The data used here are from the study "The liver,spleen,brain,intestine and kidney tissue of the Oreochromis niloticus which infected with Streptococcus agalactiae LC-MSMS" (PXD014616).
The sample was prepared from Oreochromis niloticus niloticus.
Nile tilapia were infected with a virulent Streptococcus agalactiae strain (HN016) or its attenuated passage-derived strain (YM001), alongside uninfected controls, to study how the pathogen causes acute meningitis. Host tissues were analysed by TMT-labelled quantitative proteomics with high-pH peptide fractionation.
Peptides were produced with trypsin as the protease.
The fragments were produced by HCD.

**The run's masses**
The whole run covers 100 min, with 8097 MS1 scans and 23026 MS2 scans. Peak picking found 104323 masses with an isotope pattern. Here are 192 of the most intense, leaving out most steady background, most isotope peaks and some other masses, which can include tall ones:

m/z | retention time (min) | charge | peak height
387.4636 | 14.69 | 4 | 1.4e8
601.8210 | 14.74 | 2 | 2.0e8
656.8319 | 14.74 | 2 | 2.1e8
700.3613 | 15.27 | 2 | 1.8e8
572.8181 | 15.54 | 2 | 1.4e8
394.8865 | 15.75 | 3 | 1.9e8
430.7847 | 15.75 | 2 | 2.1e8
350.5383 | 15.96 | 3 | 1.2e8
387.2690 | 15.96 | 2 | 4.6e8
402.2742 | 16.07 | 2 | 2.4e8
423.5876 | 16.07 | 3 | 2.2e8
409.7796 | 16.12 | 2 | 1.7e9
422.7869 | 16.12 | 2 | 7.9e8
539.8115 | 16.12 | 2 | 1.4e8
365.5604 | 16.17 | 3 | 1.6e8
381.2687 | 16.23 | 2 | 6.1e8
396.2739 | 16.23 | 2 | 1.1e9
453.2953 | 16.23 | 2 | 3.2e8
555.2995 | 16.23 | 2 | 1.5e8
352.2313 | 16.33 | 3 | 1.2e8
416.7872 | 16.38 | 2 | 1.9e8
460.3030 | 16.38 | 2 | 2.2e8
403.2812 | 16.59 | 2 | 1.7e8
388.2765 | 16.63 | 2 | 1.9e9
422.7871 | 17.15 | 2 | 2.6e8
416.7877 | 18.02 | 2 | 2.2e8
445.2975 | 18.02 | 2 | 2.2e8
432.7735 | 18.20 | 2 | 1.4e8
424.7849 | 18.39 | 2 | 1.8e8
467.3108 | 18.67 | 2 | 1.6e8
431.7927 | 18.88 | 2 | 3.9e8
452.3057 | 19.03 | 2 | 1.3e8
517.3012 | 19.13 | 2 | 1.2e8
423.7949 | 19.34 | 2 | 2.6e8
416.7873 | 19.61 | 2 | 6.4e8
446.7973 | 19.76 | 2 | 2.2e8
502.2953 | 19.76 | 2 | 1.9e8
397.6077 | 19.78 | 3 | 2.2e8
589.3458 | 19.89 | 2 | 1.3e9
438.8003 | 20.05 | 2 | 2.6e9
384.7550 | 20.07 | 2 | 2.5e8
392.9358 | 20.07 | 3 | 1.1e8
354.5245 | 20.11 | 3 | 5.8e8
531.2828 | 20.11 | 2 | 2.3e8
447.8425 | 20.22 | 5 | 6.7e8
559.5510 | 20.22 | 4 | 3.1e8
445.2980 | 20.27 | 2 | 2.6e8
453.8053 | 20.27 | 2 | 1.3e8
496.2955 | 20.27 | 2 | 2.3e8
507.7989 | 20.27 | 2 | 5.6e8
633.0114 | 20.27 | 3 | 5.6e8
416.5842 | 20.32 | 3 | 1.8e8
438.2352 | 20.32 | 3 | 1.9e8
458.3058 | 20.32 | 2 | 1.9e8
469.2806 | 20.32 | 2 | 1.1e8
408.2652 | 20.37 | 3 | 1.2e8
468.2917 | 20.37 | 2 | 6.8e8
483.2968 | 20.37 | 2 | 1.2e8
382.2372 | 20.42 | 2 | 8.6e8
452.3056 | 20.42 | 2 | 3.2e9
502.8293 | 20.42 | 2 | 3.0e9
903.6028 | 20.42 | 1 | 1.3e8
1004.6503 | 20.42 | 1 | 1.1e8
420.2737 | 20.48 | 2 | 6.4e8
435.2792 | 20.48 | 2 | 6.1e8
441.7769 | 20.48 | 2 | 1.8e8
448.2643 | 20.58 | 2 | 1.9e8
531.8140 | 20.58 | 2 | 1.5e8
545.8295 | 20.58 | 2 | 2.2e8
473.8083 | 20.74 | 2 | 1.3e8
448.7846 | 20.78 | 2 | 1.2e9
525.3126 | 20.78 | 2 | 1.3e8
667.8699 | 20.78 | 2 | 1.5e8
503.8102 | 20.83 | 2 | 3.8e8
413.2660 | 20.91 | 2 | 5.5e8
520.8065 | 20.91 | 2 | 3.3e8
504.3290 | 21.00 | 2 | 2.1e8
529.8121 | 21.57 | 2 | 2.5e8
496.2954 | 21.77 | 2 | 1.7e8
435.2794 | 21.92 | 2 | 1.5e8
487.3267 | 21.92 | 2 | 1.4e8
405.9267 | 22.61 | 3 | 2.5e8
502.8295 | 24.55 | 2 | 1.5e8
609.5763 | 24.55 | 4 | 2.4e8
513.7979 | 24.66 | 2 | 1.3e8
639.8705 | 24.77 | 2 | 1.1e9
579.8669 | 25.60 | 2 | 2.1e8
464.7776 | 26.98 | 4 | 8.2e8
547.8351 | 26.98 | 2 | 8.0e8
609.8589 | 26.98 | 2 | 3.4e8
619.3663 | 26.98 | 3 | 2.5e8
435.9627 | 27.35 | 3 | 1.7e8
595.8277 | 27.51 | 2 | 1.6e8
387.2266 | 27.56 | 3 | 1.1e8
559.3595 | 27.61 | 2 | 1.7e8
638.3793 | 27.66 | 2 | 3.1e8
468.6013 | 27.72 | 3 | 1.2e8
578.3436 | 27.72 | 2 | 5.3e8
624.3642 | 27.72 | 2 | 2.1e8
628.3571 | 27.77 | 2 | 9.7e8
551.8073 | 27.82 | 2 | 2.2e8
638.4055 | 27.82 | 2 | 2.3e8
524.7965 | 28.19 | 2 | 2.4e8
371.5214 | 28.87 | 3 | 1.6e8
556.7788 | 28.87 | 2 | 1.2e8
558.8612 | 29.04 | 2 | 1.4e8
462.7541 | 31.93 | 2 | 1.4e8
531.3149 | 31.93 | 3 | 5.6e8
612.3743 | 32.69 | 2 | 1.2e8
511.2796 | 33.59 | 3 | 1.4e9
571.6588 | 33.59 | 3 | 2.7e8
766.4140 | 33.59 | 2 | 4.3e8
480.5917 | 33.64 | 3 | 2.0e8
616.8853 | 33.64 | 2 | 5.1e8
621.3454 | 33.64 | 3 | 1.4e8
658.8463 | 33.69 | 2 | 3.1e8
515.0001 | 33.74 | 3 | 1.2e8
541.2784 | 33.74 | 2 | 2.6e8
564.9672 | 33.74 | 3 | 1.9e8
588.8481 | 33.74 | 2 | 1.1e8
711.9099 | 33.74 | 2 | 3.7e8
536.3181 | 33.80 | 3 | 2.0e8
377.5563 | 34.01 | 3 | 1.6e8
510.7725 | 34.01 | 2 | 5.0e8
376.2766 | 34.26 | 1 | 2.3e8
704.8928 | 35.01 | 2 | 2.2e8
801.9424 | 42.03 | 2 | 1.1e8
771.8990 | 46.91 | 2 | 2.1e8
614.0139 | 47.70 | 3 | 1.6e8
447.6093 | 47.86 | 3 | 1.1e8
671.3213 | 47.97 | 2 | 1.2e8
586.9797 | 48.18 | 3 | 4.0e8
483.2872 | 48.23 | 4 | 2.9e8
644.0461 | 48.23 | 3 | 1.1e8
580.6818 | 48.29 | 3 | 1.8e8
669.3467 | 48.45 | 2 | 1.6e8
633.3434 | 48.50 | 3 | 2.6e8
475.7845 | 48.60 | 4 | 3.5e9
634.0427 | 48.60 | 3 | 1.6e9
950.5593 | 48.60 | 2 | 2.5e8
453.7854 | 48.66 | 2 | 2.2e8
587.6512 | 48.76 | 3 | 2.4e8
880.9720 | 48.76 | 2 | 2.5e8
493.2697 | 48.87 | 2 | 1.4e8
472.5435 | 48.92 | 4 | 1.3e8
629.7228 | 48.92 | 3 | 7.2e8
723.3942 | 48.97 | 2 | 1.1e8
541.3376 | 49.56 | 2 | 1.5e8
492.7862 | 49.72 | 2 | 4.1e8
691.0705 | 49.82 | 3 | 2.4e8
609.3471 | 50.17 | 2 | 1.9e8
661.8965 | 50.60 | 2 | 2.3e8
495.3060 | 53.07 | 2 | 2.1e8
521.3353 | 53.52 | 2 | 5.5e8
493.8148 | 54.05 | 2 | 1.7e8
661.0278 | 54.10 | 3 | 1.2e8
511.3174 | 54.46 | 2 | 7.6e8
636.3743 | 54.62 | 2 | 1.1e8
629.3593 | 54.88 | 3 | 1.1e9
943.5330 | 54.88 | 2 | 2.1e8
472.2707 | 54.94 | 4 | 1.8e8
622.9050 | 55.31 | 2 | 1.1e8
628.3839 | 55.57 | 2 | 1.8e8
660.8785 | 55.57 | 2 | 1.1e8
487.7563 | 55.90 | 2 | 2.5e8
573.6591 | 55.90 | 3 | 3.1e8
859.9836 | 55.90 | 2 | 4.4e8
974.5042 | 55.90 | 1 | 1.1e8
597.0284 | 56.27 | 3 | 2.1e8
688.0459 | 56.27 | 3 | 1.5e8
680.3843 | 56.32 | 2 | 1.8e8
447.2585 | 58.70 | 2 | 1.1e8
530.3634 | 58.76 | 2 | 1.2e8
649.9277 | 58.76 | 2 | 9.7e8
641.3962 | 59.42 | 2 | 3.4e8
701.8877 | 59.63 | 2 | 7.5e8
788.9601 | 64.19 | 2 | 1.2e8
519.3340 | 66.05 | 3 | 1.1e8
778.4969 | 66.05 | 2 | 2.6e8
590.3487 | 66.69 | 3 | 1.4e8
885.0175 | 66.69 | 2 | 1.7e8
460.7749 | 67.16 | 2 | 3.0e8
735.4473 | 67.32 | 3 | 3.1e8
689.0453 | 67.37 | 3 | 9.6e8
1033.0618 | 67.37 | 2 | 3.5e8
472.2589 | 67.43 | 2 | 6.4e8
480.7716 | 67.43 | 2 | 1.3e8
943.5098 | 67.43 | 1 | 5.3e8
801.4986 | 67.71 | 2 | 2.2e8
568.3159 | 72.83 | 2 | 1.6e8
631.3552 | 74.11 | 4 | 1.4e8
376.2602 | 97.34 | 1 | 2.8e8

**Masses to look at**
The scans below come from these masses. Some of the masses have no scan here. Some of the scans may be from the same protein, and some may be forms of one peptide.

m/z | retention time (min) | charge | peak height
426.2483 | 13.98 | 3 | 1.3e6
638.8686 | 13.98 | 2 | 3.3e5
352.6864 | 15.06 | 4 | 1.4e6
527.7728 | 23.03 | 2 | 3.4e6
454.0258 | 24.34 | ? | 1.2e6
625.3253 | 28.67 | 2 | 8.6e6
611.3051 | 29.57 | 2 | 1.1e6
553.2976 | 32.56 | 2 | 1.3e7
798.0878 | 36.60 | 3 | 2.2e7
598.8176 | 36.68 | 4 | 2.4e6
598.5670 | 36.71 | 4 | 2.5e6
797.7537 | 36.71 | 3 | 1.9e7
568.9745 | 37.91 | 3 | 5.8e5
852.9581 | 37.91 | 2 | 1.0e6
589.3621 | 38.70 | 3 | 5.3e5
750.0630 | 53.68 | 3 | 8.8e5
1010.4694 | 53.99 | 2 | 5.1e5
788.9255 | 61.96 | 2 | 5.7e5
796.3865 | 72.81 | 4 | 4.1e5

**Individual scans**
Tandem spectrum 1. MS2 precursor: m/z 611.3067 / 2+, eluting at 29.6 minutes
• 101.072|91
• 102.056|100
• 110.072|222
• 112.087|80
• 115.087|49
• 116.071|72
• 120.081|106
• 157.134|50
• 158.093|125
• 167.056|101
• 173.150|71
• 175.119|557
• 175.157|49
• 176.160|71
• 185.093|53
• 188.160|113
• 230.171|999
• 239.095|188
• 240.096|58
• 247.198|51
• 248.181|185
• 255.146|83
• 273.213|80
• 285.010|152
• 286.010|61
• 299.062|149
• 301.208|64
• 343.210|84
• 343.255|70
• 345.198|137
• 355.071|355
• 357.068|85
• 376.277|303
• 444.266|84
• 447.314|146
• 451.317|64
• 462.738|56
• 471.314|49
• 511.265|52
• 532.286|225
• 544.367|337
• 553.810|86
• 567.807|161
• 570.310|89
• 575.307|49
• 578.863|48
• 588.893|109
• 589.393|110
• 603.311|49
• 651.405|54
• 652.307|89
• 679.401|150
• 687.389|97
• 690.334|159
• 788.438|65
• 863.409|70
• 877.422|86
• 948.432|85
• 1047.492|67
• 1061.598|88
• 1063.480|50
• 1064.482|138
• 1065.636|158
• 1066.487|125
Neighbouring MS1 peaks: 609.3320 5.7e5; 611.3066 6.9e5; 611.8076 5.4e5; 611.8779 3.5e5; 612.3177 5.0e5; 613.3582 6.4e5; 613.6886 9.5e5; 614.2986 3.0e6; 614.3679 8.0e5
Explained peaks:
mz,ion
230.171,cleaved tag
175.119,y1+
532.286,y5+
690.334,b4+
345.198,b1+
158.093,y1-NH3+
877.422,y8+
948.432,b7+
444.266,b2+
112.087,imm(R-NH3)
1047.492,b8+
575.307,b3+
Match: (tmt)-DVMDSNGVR
P(correct): 75%
Protein: DnaJ heat shock protein family (Hsp40) member C13 (DNAJC13, I3JGB9), if the peptide is right

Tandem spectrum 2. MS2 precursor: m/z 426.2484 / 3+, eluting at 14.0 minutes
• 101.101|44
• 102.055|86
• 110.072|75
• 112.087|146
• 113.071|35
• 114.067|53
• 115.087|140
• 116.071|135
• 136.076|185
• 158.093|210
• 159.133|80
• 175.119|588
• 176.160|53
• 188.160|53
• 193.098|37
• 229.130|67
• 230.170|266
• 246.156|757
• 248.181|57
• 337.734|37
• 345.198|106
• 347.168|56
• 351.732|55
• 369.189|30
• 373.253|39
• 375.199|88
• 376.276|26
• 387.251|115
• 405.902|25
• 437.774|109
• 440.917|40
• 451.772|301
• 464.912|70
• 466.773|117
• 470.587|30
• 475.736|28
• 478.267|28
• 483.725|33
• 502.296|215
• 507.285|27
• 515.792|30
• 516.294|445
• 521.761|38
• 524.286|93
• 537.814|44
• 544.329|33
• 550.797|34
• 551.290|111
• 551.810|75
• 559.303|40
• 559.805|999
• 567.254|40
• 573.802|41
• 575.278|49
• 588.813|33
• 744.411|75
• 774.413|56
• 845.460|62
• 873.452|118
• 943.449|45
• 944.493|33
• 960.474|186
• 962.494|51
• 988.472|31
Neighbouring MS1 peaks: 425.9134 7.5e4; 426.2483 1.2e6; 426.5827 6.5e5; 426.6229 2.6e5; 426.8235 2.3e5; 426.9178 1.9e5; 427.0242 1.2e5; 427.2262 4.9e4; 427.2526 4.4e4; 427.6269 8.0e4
Explained peaks:
mz,ion
246.156,y2+
175.119,y1+
516.294,b5++
451.772,b4++
230.170,cleaved tag
158.093,y1-NH3+
112.087,imm(R-NH3)
466.773,y6++
387.251,b3++
345.198,b1+
375.199,y3+
102.055,imm(E)
551.810,b6++
229.130,y2-NH3+
351.732,b2++
575.278,y5+
507.285,b5-H2O++
Match: (tmt)-DK(tmt)AEEAR
P(correct): 99%
Protein: Dehydrogenase/reductase 12-like a (dhrs12la, I3KBE8)

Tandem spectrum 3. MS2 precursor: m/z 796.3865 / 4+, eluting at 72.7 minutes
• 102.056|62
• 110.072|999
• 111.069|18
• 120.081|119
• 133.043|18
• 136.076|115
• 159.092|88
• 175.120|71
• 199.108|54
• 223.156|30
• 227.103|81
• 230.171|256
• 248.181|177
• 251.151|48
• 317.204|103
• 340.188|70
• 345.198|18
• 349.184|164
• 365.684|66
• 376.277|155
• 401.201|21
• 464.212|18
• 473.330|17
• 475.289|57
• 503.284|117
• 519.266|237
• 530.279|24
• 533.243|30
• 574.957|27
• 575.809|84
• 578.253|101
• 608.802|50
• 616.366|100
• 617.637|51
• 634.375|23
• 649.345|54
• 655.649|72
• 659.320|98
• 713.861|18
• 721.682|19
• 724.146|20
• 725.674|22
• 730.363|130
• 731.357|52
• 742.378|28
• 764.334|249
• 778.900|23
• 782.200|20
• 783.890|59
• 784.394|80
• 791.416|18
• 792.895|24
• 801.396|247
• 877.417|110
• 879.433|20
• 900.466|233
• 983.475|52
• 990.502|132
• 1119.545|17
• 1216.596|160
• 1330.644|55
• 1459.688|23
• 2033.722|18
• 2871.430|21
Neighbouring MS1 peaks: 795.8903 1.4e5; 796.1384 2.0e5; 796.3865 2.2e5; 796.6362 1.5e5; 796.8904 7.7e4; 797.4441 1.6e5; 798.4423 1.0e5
Explained peaks:
mz,ion
110.072,imm(H)
230.171,cleaved tag
764.334,y6+
801.396,b6+
519.266,b8++
900.466,b7+
349.184,y3+
1216.596,y10+
990.502,y8+
730.363,b5+
120.081,imm(F)
877.417,y7+
317.204,a1+
578.253,y5+
659.320,b4+
159.092,imm(W)
575.809,b9++
227.103,internal PE
784.394,b13-NH3++
655.649,b16+++
175.120,y1+
340.188,internal PEL
102.056,imm(E)
783.890,b13-H2O++
1330.644,y11+
649.345,b10++
199.108,internal PE-CO
617.637,b15+++
608.802,y10++
251.151,internal HI
223.156,internal HI-CO
742.378,b12++
530.279,b3+
792.895,b13++
1459.688,y12+
345.198,b1+
464.212,y4+
713.861,b11++
1119.545,y9+
Match: (tmt)-DNAEAAVHIFEGTHENPELIWNDSSR isolated at M+2
P(correct): 99%
Protein: DnaJ heat shock protein family (Hsp40) member C13 (DNAJC13, I3JGB9)

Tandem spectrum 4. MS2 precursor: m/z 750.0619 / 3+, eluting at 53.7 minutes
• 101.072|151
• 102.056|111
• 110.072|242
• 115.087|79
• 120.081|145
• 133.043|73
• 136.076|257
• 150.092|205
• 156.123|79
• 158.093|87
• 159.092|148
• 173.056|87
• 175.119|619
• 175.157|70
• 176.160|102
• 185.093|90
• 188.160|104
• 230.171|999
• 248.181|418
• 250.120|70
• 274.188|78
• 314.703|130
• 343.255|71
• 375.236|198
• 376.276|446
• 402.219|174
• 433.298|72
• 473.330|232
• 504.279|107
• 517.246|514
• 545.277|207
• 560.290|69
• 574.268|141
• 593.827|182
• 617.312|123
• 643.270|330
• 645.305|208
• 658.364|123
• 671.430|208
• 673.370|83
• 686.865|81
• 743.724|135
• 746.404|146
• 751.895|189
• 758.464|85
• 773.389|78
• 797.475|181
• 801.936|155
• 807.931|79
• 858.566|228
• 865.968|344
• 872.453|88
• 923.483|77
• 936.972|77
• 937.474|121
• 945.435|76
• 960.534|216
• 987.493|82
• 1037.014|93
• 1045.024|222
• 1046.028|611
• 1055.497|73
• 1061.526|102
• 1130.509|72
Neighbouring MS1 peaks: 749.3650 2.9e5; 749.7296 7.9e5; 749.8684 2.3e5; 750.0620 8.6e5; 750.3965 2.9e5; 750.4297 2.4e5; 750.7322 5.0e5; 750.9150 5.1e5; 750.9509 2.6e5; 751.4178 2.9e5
Explained peaks:
mz,ion
230.171,cleaved tag
175.119,y1+
517.246,b3+
865.968,y13++
645.305,b5+
375.236,y3+
593.827,b8++
402.219,b2+
801.936,y11++
159.092,imm(W)
746.404,y6+
574.268,b4+
743.724,precursor-H2O+++
617.312,a5+
937.474,b13++ isotope
102.056,imm(E)
504.279,y4+
1061.526,y8+
872.453,b12++
158.093,y1-NH3+
987.493,b14++
686.865,b9++
807.931,b11++
274.188,y2+
923.483,y14++
936.972,b13++
Match: (tmt)-GDDGAPSK(tmt)WEIEETVR isolated at M+1
P(correct): 99%
Protein: Reticulocalbin 2 (RCN2, A0A669B5L9)

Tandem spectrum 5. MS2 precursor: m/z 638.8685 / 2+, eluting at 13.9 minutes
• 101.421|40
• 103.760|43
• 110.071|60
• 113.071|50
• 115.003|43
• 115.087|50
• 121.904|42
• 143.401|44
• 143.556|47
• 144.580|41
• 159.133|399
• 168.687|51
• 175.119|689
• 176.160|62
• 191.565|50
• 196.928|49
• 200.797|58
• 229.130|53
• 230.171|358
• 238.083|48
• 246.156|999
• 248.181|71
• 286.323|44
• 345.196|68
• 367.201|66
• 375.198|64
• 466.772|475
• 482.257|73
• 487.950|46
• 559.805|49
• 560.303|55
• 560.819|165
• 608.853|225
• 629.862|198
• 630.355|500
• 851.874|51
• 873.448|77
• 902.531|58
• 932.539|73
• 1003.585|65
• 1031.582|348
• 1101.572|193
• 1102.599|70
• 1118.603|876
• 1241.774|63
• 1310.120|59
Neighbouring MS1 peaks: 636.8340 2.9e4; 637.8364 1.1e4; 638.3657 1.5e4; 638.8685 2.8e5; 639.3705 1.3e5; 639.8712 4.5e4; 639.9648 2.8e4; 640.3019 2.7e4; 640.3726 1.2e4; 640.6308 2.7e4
The same neutral mass as scan 2, in a different charge state and at about the same time. Recurring here: that scan's b1+, y1+, y2+, y3+ and y6++.
Explained peaks:
mz,ion
246.156,y2+
175.119,y1+
630.355,precursor-NH3++
466.772,y6++
230.171,cleaved tag
1031.582,b5+
629.862,precursor-H2O++
932.539,y6+
345.196,b1+
1003.585,a5+
375.198,y3+
902.531,b4+
229.130,y2-NH3+
Match: (tmt)-DK(tmt)AEEAR
P(correct): 75%
Protein: Dehydrogenase/reductase 12-like a (dhrs12la, I3KBE8), if the peptide is right

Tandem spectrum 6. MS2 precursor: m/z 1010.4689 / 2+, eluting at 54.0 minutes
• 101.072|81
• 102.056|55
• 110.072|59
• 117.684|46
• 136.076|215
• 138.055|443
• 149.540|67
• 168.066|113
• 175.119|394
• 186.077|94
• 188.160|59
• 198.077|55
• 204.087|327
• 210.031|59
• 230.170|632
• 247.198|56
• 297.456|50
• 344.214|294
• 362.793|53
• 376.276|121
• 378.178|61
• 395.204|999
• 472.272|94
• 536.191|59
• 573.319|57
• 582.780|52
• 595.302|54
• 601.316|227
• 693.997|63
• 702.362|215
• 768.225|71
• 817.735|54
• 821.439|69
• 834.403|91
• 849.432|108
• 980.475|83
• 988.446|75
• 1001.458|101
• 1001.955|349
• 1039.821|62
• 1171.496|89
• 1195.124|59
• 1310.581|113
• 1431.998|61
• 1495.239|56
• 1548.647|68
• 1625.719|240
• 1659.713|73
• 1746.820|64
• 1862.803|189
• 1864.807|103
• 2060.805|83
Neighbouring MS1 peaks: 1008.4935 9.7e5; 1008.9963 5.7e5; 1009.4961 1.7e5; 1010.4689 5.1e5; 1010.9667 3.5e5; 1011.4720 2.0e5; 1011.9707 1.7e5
Explained peaks:
mz,ion
395.204,y3+
230.170,cleaved tag
175.119,y1+
1001.955,precursor-NH3++
344.214,b1+
601.316,b3+
702.362,b4+
136.076,imm(Y)
1310.581,b9+
849.432,b5+
1001.458,precursor-H2O++
472.272,b2+
1171.496,y10+
980.475,b6+
101.072,imm(Q)
821.439,a5+
378.178,y3-NH3+
573.319,a3+
102.056,imm(E)
Match: (tmt)-NQETFMNSEVTDYGR
P(correct): 99%
Protein: Reticulocalbin 2 (RCN2, A0A669B5L9)

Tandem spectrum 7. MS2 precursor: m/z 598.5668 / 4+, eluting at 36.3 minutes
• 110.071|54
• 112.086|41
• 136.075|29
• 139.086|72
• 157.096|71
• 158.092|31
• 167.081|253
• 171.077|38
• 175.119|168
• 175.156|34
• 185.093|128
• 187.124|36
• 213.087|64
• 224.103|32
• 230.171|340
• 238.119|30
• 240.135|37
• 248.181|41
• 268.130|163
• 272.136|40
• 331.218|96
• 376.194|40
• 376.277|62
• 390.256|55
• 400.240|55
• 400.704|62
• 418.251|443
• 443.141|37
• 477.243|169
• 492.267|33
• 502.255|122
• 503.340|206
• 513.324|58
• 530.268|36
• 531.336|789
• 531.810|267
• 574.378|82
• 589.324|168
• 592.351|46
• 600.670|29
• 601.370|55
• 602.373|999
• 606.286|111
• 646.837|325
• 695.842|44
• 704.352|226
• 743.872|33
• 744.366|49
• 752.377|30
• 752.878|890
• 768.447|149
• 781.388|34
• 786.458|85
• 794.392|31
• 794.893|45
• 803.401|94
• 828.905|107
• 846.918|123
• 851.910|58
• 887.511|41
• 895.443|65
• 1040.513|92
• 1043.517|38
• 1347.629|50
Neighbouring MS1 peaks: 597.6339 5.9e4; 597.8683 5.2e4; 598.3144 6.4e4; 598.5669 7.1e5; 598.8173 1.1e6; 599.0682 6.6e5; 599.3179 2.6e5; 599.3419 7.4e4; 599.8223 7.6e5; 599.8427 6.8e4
Explained peaks:
mz,ion
602.373,b4+
752.878,y11++
531.336,b3+
418.251,b2+
230.171,cleaved tag
646.837,y9++
531.810,y7++
167.081,internal PS-H2O
704.352,y10++
503.340,a3+
477.243,y4+
175.119,y1+
589.324,y8++
768.447,b6-H2O+
185.093,internal PS
846.918,y13++
502.255,y11+++
606.286,y5+
331.218,b1+
803.401,y12++
786.458,b6+
574.378,a4+
157.096,internal PS-CO
895.443,y14++
213.087,internal PD
513.324,b3-H2O+
390.256,a2+
400.240,b2-H2O+
744.366,y11-NH3++
794.893,y12-NH3++
695.842,y10-NH3++
887.511,b7+
112.086,imm(R-NH3)
272.136,y2-NH3+
376.194,y3+
443.141,internal PDDD
743.872,y11-H2O++
158.092,y1-NH3+
794.392,y12-H2O++
Match: (tmt)-TSIAPSTPDDDK(tmt)VETSNR
P(correct): 99%
Protein: Macrophage-capping protein (scinlb, I3JWM4)

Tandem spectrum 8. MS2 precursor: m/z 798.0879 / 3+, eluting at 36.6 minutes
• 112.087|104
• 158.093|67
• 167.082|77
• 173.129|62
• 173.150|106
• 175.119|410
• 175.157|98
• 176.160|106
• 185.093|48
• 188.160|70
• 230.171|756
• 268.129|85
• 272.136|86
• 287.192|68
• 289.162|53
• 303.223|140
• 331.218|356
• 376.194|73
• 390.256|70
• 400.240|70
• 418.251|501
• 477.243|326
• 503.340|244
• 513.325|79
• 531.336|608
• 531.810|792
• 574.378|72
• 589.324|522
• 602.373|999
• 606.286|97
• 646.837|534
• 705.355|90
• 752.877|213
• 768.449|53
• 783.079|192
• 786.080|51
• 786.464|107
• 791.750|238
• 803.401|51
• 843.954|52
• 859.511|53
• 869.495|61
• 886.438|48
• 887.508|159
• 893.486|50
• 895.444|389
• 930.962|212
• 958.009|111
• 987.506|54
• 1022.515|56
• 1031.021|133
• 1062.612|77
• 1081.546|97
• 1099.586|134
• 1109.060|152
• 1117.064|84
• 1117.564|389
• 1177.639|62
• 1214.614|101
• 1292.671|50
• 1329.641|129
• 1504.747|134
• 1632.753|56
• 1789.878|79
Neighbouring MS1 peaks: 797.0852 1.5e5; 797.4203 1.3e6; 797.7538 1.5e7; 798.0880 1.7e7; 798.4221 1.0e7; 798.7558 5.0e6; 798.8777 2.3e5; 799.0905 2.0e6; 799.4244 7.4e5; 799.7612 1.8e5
Explained peaks:
mz,ion
602.373,b4+
531.810,y7++
230.171,cleaved tag
531.336,b3+
646.837,y9++
589.324,y8++
418.251,b2+
175.119,y1+
895.444,y14++
331.218,b1+
477.243,y4+
503.340,a3+
791.750,precursor-H2O+++
752.877,y11++
930.962,y15++
887.508,b7+
303.223,a1+
1504.747,y11+
1099.586,b9+
1031.021,y17++
1329.641,b11+
958.009,b14++
786.464,b6+
112.087,imm(R-NH3)
1214.614,b10+
606.286,y5+
705.355,y6+
272.136,y2-NH3+
513.325,b3-H2O+
1789.878,y14+
167.082,internal PS-H2O
1062.612,y7+
376.194,y3+
574.378,a4+
400.240,b2-H2O+
390.256,a2+
158.093,y1-NH3+
1177.639,y8+
869.495,b7-H2O+
1022.515,y17-NH3++
987.506,y16++
289.162,y2+
768.449,b6-H2O+
859.511,a7+
843.954,b12++
803.401,y12++
893.486,b13++
1292.671,y9+
185.093,internal PS
886.438,y14-H2O++
Match: (tmt)-TSIAPSTPDDDK(tmt)VETSNR isolated at M+1
P(correct): 99%
Protein: Macrophage-capping protein (scinlb, I3JWM4)

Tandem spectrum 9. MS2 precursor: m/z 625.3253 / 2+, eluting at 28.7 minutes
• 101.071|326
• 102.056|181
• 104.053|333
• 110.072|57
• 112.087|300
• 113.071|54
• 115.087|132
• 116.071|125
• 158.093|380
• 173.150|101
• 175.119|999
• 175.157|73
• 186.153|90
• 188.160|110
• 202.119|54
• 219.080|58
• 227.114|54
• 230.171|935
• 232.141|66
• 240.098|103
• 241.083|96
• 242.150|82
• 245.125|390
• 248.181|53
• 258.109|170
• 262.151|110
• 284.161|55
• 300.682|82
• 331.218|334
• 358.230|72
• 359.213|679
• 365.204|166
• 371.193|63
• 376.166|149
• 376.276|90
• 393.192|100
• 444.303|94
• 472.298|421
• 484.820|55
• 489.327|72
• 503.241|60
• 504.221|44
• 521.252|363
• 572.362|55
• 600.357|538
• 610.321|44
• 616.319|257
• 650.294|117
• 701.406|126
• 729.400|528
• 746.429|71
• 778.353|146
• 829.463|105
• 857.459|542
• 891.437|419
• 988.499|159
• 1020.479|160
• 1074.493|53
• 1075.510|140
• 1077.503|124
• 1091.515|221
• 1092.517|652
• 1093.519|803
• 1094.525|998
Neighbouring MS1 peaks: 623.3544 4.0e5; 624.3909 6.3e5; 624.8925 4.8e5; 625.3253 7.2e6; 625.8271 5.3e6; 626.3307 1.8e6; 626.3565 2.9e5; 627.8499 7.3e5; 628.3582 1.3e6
Explained peaks:
mz,ion
175.119,y1+
230.171,cleaved tag
359.213,b1+
857.459,b5+
600.357,b3+
729.400,b4+
472.298,b2+
891.437,y7+
245.125,y2-NH3+
158.093,y1-NH3+
521.252,y4+
331.218,a1+
104.053,imm(M)
101.071,imm(Q)
112.087,imm(R-NH3)
616.319,precursor-H2O++
102.056,imm(E)
258.109,internal QE
988.499,b6+
376.166,y3-NH3+
778.353,y6+
701.406,a4+
650.294,y5+
262.151,y2+
829.463,a5+
240.098,internal QE-H2O
393.192,y3+
444.303,a2+
242.150,internal LQ
371.193,internal LQE
503.241,y4-H2O+
219.080,internal MS
572.362,a3+
504.221,y4-NH3+
Match: (tmt)-ELQEQMSR
P(correct): 99%
Protein: Basic leucine zipper and W2 domains 1a (BZW1, A0A669E610)

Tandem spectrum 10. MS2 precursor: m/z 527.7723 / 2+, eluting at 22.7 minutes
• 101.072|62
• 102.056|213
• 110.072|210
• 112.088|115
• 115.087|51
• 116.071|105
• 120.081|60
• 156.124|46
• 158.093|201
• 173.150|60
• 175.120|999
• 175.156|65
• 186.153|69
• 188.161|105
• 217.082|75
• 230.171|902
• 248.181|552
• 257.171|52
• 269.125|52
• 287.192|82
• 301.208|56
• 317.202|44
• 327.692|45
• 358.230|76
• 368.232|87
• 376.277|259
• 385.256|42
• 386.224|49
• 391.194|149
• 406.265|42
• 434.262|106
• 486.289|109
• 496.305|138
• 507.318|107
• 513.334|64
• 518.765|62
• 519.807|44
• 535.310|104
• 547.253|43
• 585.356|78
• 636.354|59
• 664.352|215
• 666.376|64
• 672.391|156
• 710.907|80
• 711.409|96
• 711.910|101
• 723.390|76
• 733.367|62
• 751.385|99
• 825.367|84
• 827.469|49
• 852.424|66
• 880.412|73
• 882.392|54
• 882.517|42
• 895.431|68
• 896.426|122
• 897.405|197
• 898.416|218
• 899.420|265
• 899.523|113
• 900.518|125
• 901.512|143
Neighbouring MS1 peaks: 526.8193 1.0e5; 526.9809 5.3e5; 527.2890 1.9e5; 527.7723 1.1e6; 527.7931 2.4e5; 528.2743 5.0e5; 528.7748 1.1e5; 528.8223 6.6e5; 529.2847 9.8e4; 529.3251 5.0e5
Explained peaks:
mz,ion
175.120,y1+
230.171,cleaved tag
664.352,b4+
102.056,imm(E)
158.093,y1-NH3+
391.194,y3+
112.088,imm(R-NH3)
507.318,a3+
434.262,b2+
535.310,b3+
751.385,b5+
287.192,b1+
723.390,a5+
733.367,b5-H2O+
518.765,precursor-H2O++
120.081,imm(F)
636.354,a4+
406.265,a2+
Match: (tmt)-GFTESER
P(correct): 98%
Protein: Basic leucine zipper and W2 domains 1a (BZW1, A0A669E610)

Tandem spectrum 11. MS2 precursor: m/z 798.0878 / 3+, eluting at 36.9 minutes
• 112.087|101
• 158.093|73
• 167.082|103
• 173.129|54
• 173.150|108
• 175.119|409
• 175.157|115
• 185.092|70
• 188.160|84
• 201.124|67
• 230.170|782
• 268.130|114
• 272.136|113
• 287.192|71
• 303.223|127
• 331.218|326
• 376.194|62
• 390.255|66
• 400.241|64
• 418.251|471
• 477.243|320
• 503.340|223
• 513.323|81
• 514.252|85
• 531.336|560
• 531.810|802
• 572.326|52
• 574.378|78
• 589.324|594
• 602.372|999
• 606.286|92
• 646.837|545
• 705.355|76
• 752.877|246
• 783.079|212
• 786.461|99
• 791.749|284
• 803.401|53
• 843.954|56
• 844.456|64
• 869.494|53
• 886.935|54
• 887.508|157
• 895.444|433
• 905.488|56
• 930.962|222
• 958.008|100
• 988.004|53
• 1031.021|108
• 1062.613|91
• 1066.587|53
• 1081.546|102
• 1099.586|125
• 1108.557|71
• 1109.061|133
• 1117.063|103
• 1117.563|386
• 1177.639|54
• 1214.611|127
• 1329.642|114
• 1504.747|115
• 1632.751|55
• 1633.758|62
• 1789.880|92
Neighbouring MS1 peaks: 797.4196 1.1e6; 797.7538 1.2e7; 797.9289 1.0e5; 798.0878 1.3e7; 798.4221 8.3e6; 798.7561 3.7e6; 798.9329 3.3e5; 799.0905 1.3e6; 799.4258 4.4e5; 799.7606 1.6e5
Explained peaks:
mz,ion
602.372,b4+
531.810,y7++
230.170,cleaved tag
589.324,y8++
531.336,b3+
646.837,y9++
418.251,b2+
895.444,y14++
175.119,y1+
331.218,b1+
477.243,y4+
791.749,precursor-H2O+++
752.877,y11++
503.340,a3+
930.962,y15++
887.508,b7+
1109.061,b17++
303.223,a1+
1214.611,b10+
1099.586,b9+
1504.747,y11+
1329.642,b11+
272.136,y2-NH3+
1031.021,y17++
167.082,internal PS-H2O
112.087,imm(R-NH3)
958.008,b14++
786.461,b6+
606.286,y5+
1789.880,y14+
1062.613,y7+
513.323,b3-H2O+
574.378,a4+
705.355,y6+
158.093,y1-NH3+
185.092,internal PS
201.124,internal SI
390.255,a2+
844.456,b12++ isotope
400.241,b2-H2O+
376.194,y3+
843.954,b12++
1177.639,y8+
173.129,internal SI-CO
886.935,y14-NH3++
869.494,b7-H2O+
803.401,y12++
Match: (tmt)-TSIAPSTPDDDK(tmt)VETSNR isolated at M+1
P(correct): 99%
Protein: Macrophage-capping protein (scinlb, I3JWM4)

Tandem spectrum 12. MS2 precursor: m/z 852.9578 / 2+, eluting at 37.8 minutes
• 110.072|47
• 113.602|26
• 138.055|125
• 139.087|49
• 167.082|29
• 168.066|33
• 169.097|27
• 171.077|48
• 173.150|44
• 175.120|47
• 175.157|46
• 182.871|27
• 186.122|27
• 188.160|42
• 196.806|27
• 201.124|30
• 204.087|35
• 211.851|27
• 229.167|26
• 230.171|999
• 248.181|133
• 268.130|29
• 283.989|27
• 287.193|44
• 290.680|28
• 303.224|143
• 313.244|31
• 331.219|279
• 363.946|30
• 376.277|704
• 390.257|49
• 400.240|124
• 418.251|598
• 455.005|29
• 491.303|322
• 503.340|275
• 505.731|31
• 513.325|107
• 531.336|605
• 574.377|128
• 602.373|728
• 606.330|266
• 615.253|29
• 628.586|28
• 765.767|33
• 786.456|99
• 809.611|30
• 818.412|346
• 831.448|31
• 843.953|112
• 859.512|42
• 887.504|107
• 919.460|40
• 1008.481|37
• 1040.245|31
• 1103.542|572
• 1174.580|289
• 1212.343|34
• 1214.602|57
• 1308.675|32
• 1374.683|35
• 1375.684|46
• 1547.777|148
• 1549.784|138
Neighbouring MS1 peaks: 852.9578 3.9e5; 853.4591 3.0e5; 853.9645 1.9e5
Compared with scan 7, the neutral mass is about 686.34 Da lighter. Shared peaks include that scan's b1+, b2+, b3+, b4+, b6+ and b7+.
Explained peaks:
mz,ion
230.171,cleaved tag
602.373,b4+
376.277,y1+
531.336,b3+
418.251,b2+
1103.542,y8+
818.412,y5+
491.303,y2+
1174.580,y9+
331.219,b1+
503.340,a3+
606.330,y3+
303.224,a1+
574.377,a4+
400.240,b2-H2O+
843.953,precursor-H2O++
513.325,b3-H2O+
887.504,b7+
786.456,b6+
1214.602,b10+
390.257,a2+
859.512,a7+
919.460,y6+
201.124,internal SI
169.097,internal AP
Match: (tmt)-TSIAPSTPDDDK(tmt)
P(correct): 99%
Protein: Macrophage-capping protein (scinlb, I3JWM4)

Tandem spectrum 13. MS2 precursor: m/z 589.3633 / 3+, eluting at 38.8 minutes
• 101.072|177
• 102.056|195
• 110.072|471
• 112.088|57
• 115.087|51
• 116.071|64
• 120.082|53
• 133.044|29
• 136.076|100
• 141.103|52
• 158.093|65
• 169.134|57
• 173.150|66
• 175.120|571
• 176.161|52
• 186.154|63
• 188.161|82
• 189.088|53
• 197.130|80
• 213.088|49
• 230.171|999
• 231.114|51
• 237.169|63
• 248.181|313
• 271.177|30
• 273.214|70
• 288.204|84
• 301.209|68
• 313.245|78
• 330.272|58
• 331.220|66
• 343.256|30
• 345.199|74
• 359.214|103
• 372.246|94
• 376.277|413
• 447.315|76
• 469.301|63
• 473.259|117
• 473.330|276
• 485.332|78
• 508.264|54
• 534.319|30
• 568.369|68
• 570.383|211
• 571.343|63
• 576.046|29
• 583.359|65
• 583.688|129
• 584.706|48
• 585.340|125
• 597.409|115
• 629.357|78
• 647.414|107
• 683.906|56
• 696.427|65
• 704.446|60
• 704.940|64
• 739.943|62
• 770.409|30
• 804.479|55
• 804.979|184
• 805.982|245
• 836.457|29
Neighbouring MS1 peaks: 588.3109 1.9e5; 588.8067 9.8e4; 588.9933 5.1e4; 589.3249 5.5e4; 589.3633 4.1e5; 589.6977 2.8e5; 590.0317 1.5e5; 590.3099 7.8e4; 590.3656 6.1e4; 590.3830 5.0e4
Explained peaks:
mz,ion
230.171,cleaved tag
175.120,y1+
102.056,imm(E)
101.072,imm(Q)
583.688,precursor-NH3+++
585.340,b6++
473.259,b2+
597.409,y5+
647.414,y9++
359.214,b1+
288.204,y2+
331.220,a1+
158.093,y1-NH3+
583.359,precursor-H2O+++
739.943,b9++
112.088,imm(R-NH3)
271.177,y2-NH3+
Match: (tmt)-ENPNQK(tmt)PVILR
P(correct): 65%
Protein: DnaJ heat shock protein family (Hsp40) member C13 (DNAJC13, I3JGB9), if the peptide is right

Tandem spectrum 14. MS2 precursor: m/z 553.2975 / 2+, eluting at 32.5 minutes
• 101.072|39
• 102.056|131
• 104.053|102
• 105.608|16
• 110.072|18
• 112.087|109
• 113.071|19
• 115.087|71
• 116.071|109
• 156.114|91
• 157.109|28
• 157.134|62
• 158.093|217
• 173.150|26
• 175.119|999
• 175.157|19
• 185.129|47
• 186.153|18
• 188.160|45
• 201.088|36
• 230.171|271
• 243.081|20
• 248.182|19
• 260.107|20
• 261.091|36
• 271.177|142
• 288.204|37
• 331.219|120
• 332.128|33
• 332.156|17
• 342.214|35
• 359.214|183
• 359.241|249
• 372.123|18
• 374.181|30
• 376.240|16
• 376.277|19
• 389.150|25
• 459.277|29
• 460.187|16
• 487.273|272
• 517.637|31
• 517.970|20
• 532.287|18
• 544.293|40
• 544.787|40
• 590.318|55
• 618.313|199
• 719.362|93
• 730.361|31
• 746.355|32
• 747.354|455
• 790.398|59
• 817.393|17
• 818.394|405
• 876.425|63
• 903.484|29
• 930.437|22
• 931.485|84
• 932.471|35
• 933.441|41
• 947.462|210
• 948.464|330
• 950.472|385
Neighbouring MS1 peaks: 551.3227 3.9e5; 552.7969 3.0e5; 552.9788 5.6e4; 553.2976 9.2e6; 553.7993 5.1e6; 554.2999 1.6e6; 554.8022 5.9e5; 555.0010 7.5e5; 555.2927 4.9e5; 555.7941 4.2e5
Explained peaks:
mz,ion
175.119,y1+
747.354,b4+
818.394,b5+
487.273,b2+
230.171,cleaved tag
359.241,y3+
158.093,y1-NH3+
618.313,b3+
359.214,b1+
271.177,y2-NH3+
102.056,imm(E)
331.219,a1+
112.087,imm(R-NH3)
104.053,imm(M)
719.362,a4+
931.485,b6+
157.134,internal AL-CO
790.398,a5+
590.318,a3+
185.129,internal AL
544.293,precursor-H2O++
544.787,precursor-NH3++
101.072,imm(Q)
288.204,y2+
261.091,internal ME
201.088,internal EA
342.214,y3-NH3+
332.128,internal MEA
730.361,y6-NH3+
903.484,a6+
459.277,a2+
157.109,y1-H2O+
389.150,internal QME
260.107,internal QM
243.081,internal ME-H2O
460.187,internal QMEA
Match: (tmt)-EQMEALR
P(correct): 80%
Protein: ATPase inhibitor, mitochondrial (atp5if1a, I3KUI8), if the peptide is right

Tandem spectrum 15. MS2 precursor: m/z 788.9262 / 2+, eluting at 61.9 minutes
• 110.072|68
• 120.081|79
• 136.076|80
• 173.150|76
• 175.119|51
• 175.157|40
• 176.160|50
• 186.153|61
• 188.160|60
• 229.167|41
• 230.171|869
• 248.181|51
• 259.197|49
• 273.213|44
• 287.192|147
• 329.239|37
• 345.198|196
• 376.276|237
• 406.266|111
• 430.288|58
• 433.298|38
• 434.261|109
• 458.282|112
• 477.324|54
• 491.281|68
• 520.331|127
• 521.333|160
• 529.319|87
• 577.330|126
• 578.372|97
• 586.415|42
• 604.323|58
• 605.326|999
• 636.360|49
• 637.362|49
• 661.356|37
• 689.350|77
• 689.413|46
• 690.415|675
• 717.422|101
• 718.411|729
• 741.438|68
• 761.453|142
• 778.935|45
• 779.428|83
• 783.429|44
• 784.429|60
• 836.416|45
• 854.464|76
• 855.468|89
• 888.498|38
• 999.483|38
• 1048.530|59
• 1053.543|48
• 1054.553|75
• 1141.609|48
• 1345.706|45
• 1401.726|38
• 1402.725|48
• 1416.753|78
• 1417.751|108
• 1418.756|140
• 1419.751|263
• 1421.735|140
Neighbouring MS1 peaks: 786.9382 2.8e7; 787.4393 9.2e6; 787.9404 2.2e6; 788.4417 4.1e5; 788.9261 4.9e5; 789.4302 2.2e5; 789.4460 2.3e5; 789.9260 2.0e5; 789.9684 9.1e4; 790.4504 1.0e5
Explained peaks:
mz,ion
230.171,cleaved tag
376.276,y1+
345.198,b1+
458.282,b2+
578.372,y3+
529.319,b3+
136.076,imm(Y)
120.081,imm(F)
689.350,b4+
741.438,y4+
1048.530,y6+
430.288,a2+
477.324,y2+
836.416,b5+
888.498,y5+
999.483,b6+
661.356,a4+
Match: (tmt)-DLAC(cam)FYTTK(tmt)
P(correct): 99%
Protein: DnaJ heat shock protein family (Hsp40) member C13 (DNAJC13, I3JGB9)

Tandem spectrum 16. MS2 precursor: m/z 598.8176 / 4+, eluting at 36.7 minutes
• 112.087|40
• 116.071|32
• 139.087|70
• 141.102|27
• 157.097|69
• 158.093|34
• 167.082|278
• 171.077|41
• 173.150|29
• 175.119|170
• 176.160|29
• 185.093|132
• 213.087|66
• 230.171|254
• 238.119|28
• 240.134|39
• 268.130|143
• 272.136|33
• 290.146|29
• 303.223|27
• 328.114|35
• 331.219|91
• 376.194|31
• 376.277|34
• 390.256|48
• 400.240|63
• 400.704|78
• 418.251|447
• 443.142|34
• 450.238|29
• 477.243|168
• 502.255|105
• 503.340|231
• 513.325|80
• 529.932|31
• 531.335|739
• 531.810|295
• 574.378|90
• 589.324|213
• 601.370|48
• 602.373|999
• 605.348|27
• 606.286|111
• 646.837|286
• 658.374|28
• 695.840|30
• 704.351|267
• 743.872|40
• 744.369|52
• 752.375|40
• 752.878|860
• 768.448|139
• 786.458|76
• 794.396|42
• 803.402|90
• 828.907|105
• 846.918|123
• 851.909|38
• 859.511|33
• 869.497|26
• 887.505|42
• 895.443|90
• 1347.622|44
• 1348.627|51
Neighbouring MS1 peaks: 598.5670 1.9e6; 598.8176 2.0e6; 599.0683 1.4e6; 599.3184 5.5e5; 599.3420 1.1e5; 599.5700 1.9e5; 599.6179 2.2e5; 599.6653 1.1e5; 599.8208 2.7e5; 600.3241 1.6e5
Explained peaks:
mz,ion
602.373,b4+
752.878,y11++
531.335,b3+
418.251,b2+
531.810,y7++
646.837,y9++
167.082,internal PS-H2O
704.351,y10++
230.171,cleaved tag
503.340,a3+
589.324,y8++
175.119,y1+
477.243,y4+
768.448,b6-H2O+
185.093,internal PS
846.918,y13++
606.286,y5+
502.255,y11+++
331.219,b1+
895.443,y14++
803.402,y12++
574.378,a4+
513.325,b3-H2O+
786.458,b6+
157.097,internal PS-CO
213.087,internal PD
400.240,b2-H2O+
744.369,y11-NH3++
390.256,a2+
887.505,b7+
794.396,y12-H2O++
112.087,imm(R-NH3)
743.872,y11-H2O++
328.114,internal PDD
158.093,y1-NH3+
443.142,internal PDDD
272.136,y2-NH3+
859.511,a7+
376.194,y3+
695.840,y10-NH3++
303.223,a1+
869.497,b7-H2O+
Match: (tmt)-TSIAPSTPDDDK(tmt)VETSNR isolated at M+1
P(correct): 99%
Protein: Macrophage-capping protein (scinlb, I3JWM4)

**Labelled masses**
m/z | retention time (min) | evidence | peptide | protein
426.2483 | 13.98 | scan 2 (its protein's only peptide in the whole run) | (tmt)-DK(tmt)AEEAR | dhrs12la (rests on one peptide)
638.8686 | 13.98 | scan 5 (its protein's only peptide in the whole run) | (tmt)-DK(tmt)AEEAR (uncertain) | dhrs12la, if the peptide is right (rests on one peptide)
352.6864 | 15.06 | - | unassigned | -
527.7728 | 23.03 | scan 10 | (tmt)-GFTESER | BZW1
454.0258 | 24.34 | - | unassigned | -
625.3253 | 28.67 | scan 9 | (tmt)-ELQEQMSR | BZW1
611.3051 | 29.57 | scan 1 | (tmt)-DVMDSNGVR (uncertain) | DNAJC13, if the peptide is right
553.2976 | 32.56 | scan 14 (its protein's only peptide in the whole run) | (tmt)-EQMEALR (uncertain) | atp5if1a, if the peptide is right (rests on one peptide)
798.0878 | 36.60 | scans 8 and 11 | (tmt)-TSIAPSTPDDDK(tmt)VETSNR isolated at M+1 | scinlb
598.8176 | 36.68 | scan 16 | (tmt)-TSIAPSTPDDDK(tmt)VETSNR isolated at M+1 | scinlb
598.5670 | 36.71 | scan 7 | (tmt)-TSIAPSTPDDDK(tmt)VETSNR | scinlb
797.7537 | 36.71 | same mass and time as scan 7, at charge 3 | (tmt)-TSIAPSTPDDDK(tmt)VETSNR | scinlb
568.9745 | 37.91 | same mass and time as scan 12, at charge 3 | (tmt)-TSIAPSTPDDDK(tmt) | scinlb
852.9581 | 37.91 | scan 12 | (tmt)-TSIAPSTPDDDK(tmt) | scinlb
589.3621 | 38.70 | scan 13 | (tmt)-ENPNQK(tmt)PVILR (uncertain) | DNAJC13, if the peptide is right
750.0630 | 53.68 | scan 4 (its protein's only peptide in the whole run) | (tmt)-GDDGAPSK(tmt)WEIEETVR isolated at M+1 | RCN2 (rests on one peptide)
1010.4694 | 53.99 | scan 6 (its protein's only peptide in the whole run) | (tmt)-NQETFMNSEVTDYGR | RCN2 (rests on one peptide)
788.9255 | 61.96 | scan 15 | (tmt)-DLAC(cam)FYTTK(tmt) | DNAJC13
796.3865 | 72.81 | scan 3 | (tmt)-DNAEAAVHIFEGTHENPELIWNDSSR isolated at M+2 | DNAJC13

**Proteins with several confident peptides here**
- Scans 3 and 15: 2 peptides of DnaJ heat shock protein family (Hsp40) member C13 (DNAJC13, I3JGB9). These scans cover residues 9-17 and 1925-1950 of its 2241 residues. Scans 1 and 13 may belong here too.
- Scans 4 and 6: 2 peptides of Reticulocalbin 2 (RCN2, A0A669B5L9). These scans cover residues 195-210 and 267-281 of its 290 residues.
- Scans 7, 8, 11, 12 and 16: 2 peptides of Macrophage-capping protein (scinlb, I3JWM4). These scans cover residues 244-261 of its 742 residues.
- Scans 9 and 10: 2 peptides of Basic leucine zipper and W2 domains 1a (BZW1, A0A669E610). These scans cover residues 159-165 and 278-285 of its 436 residues.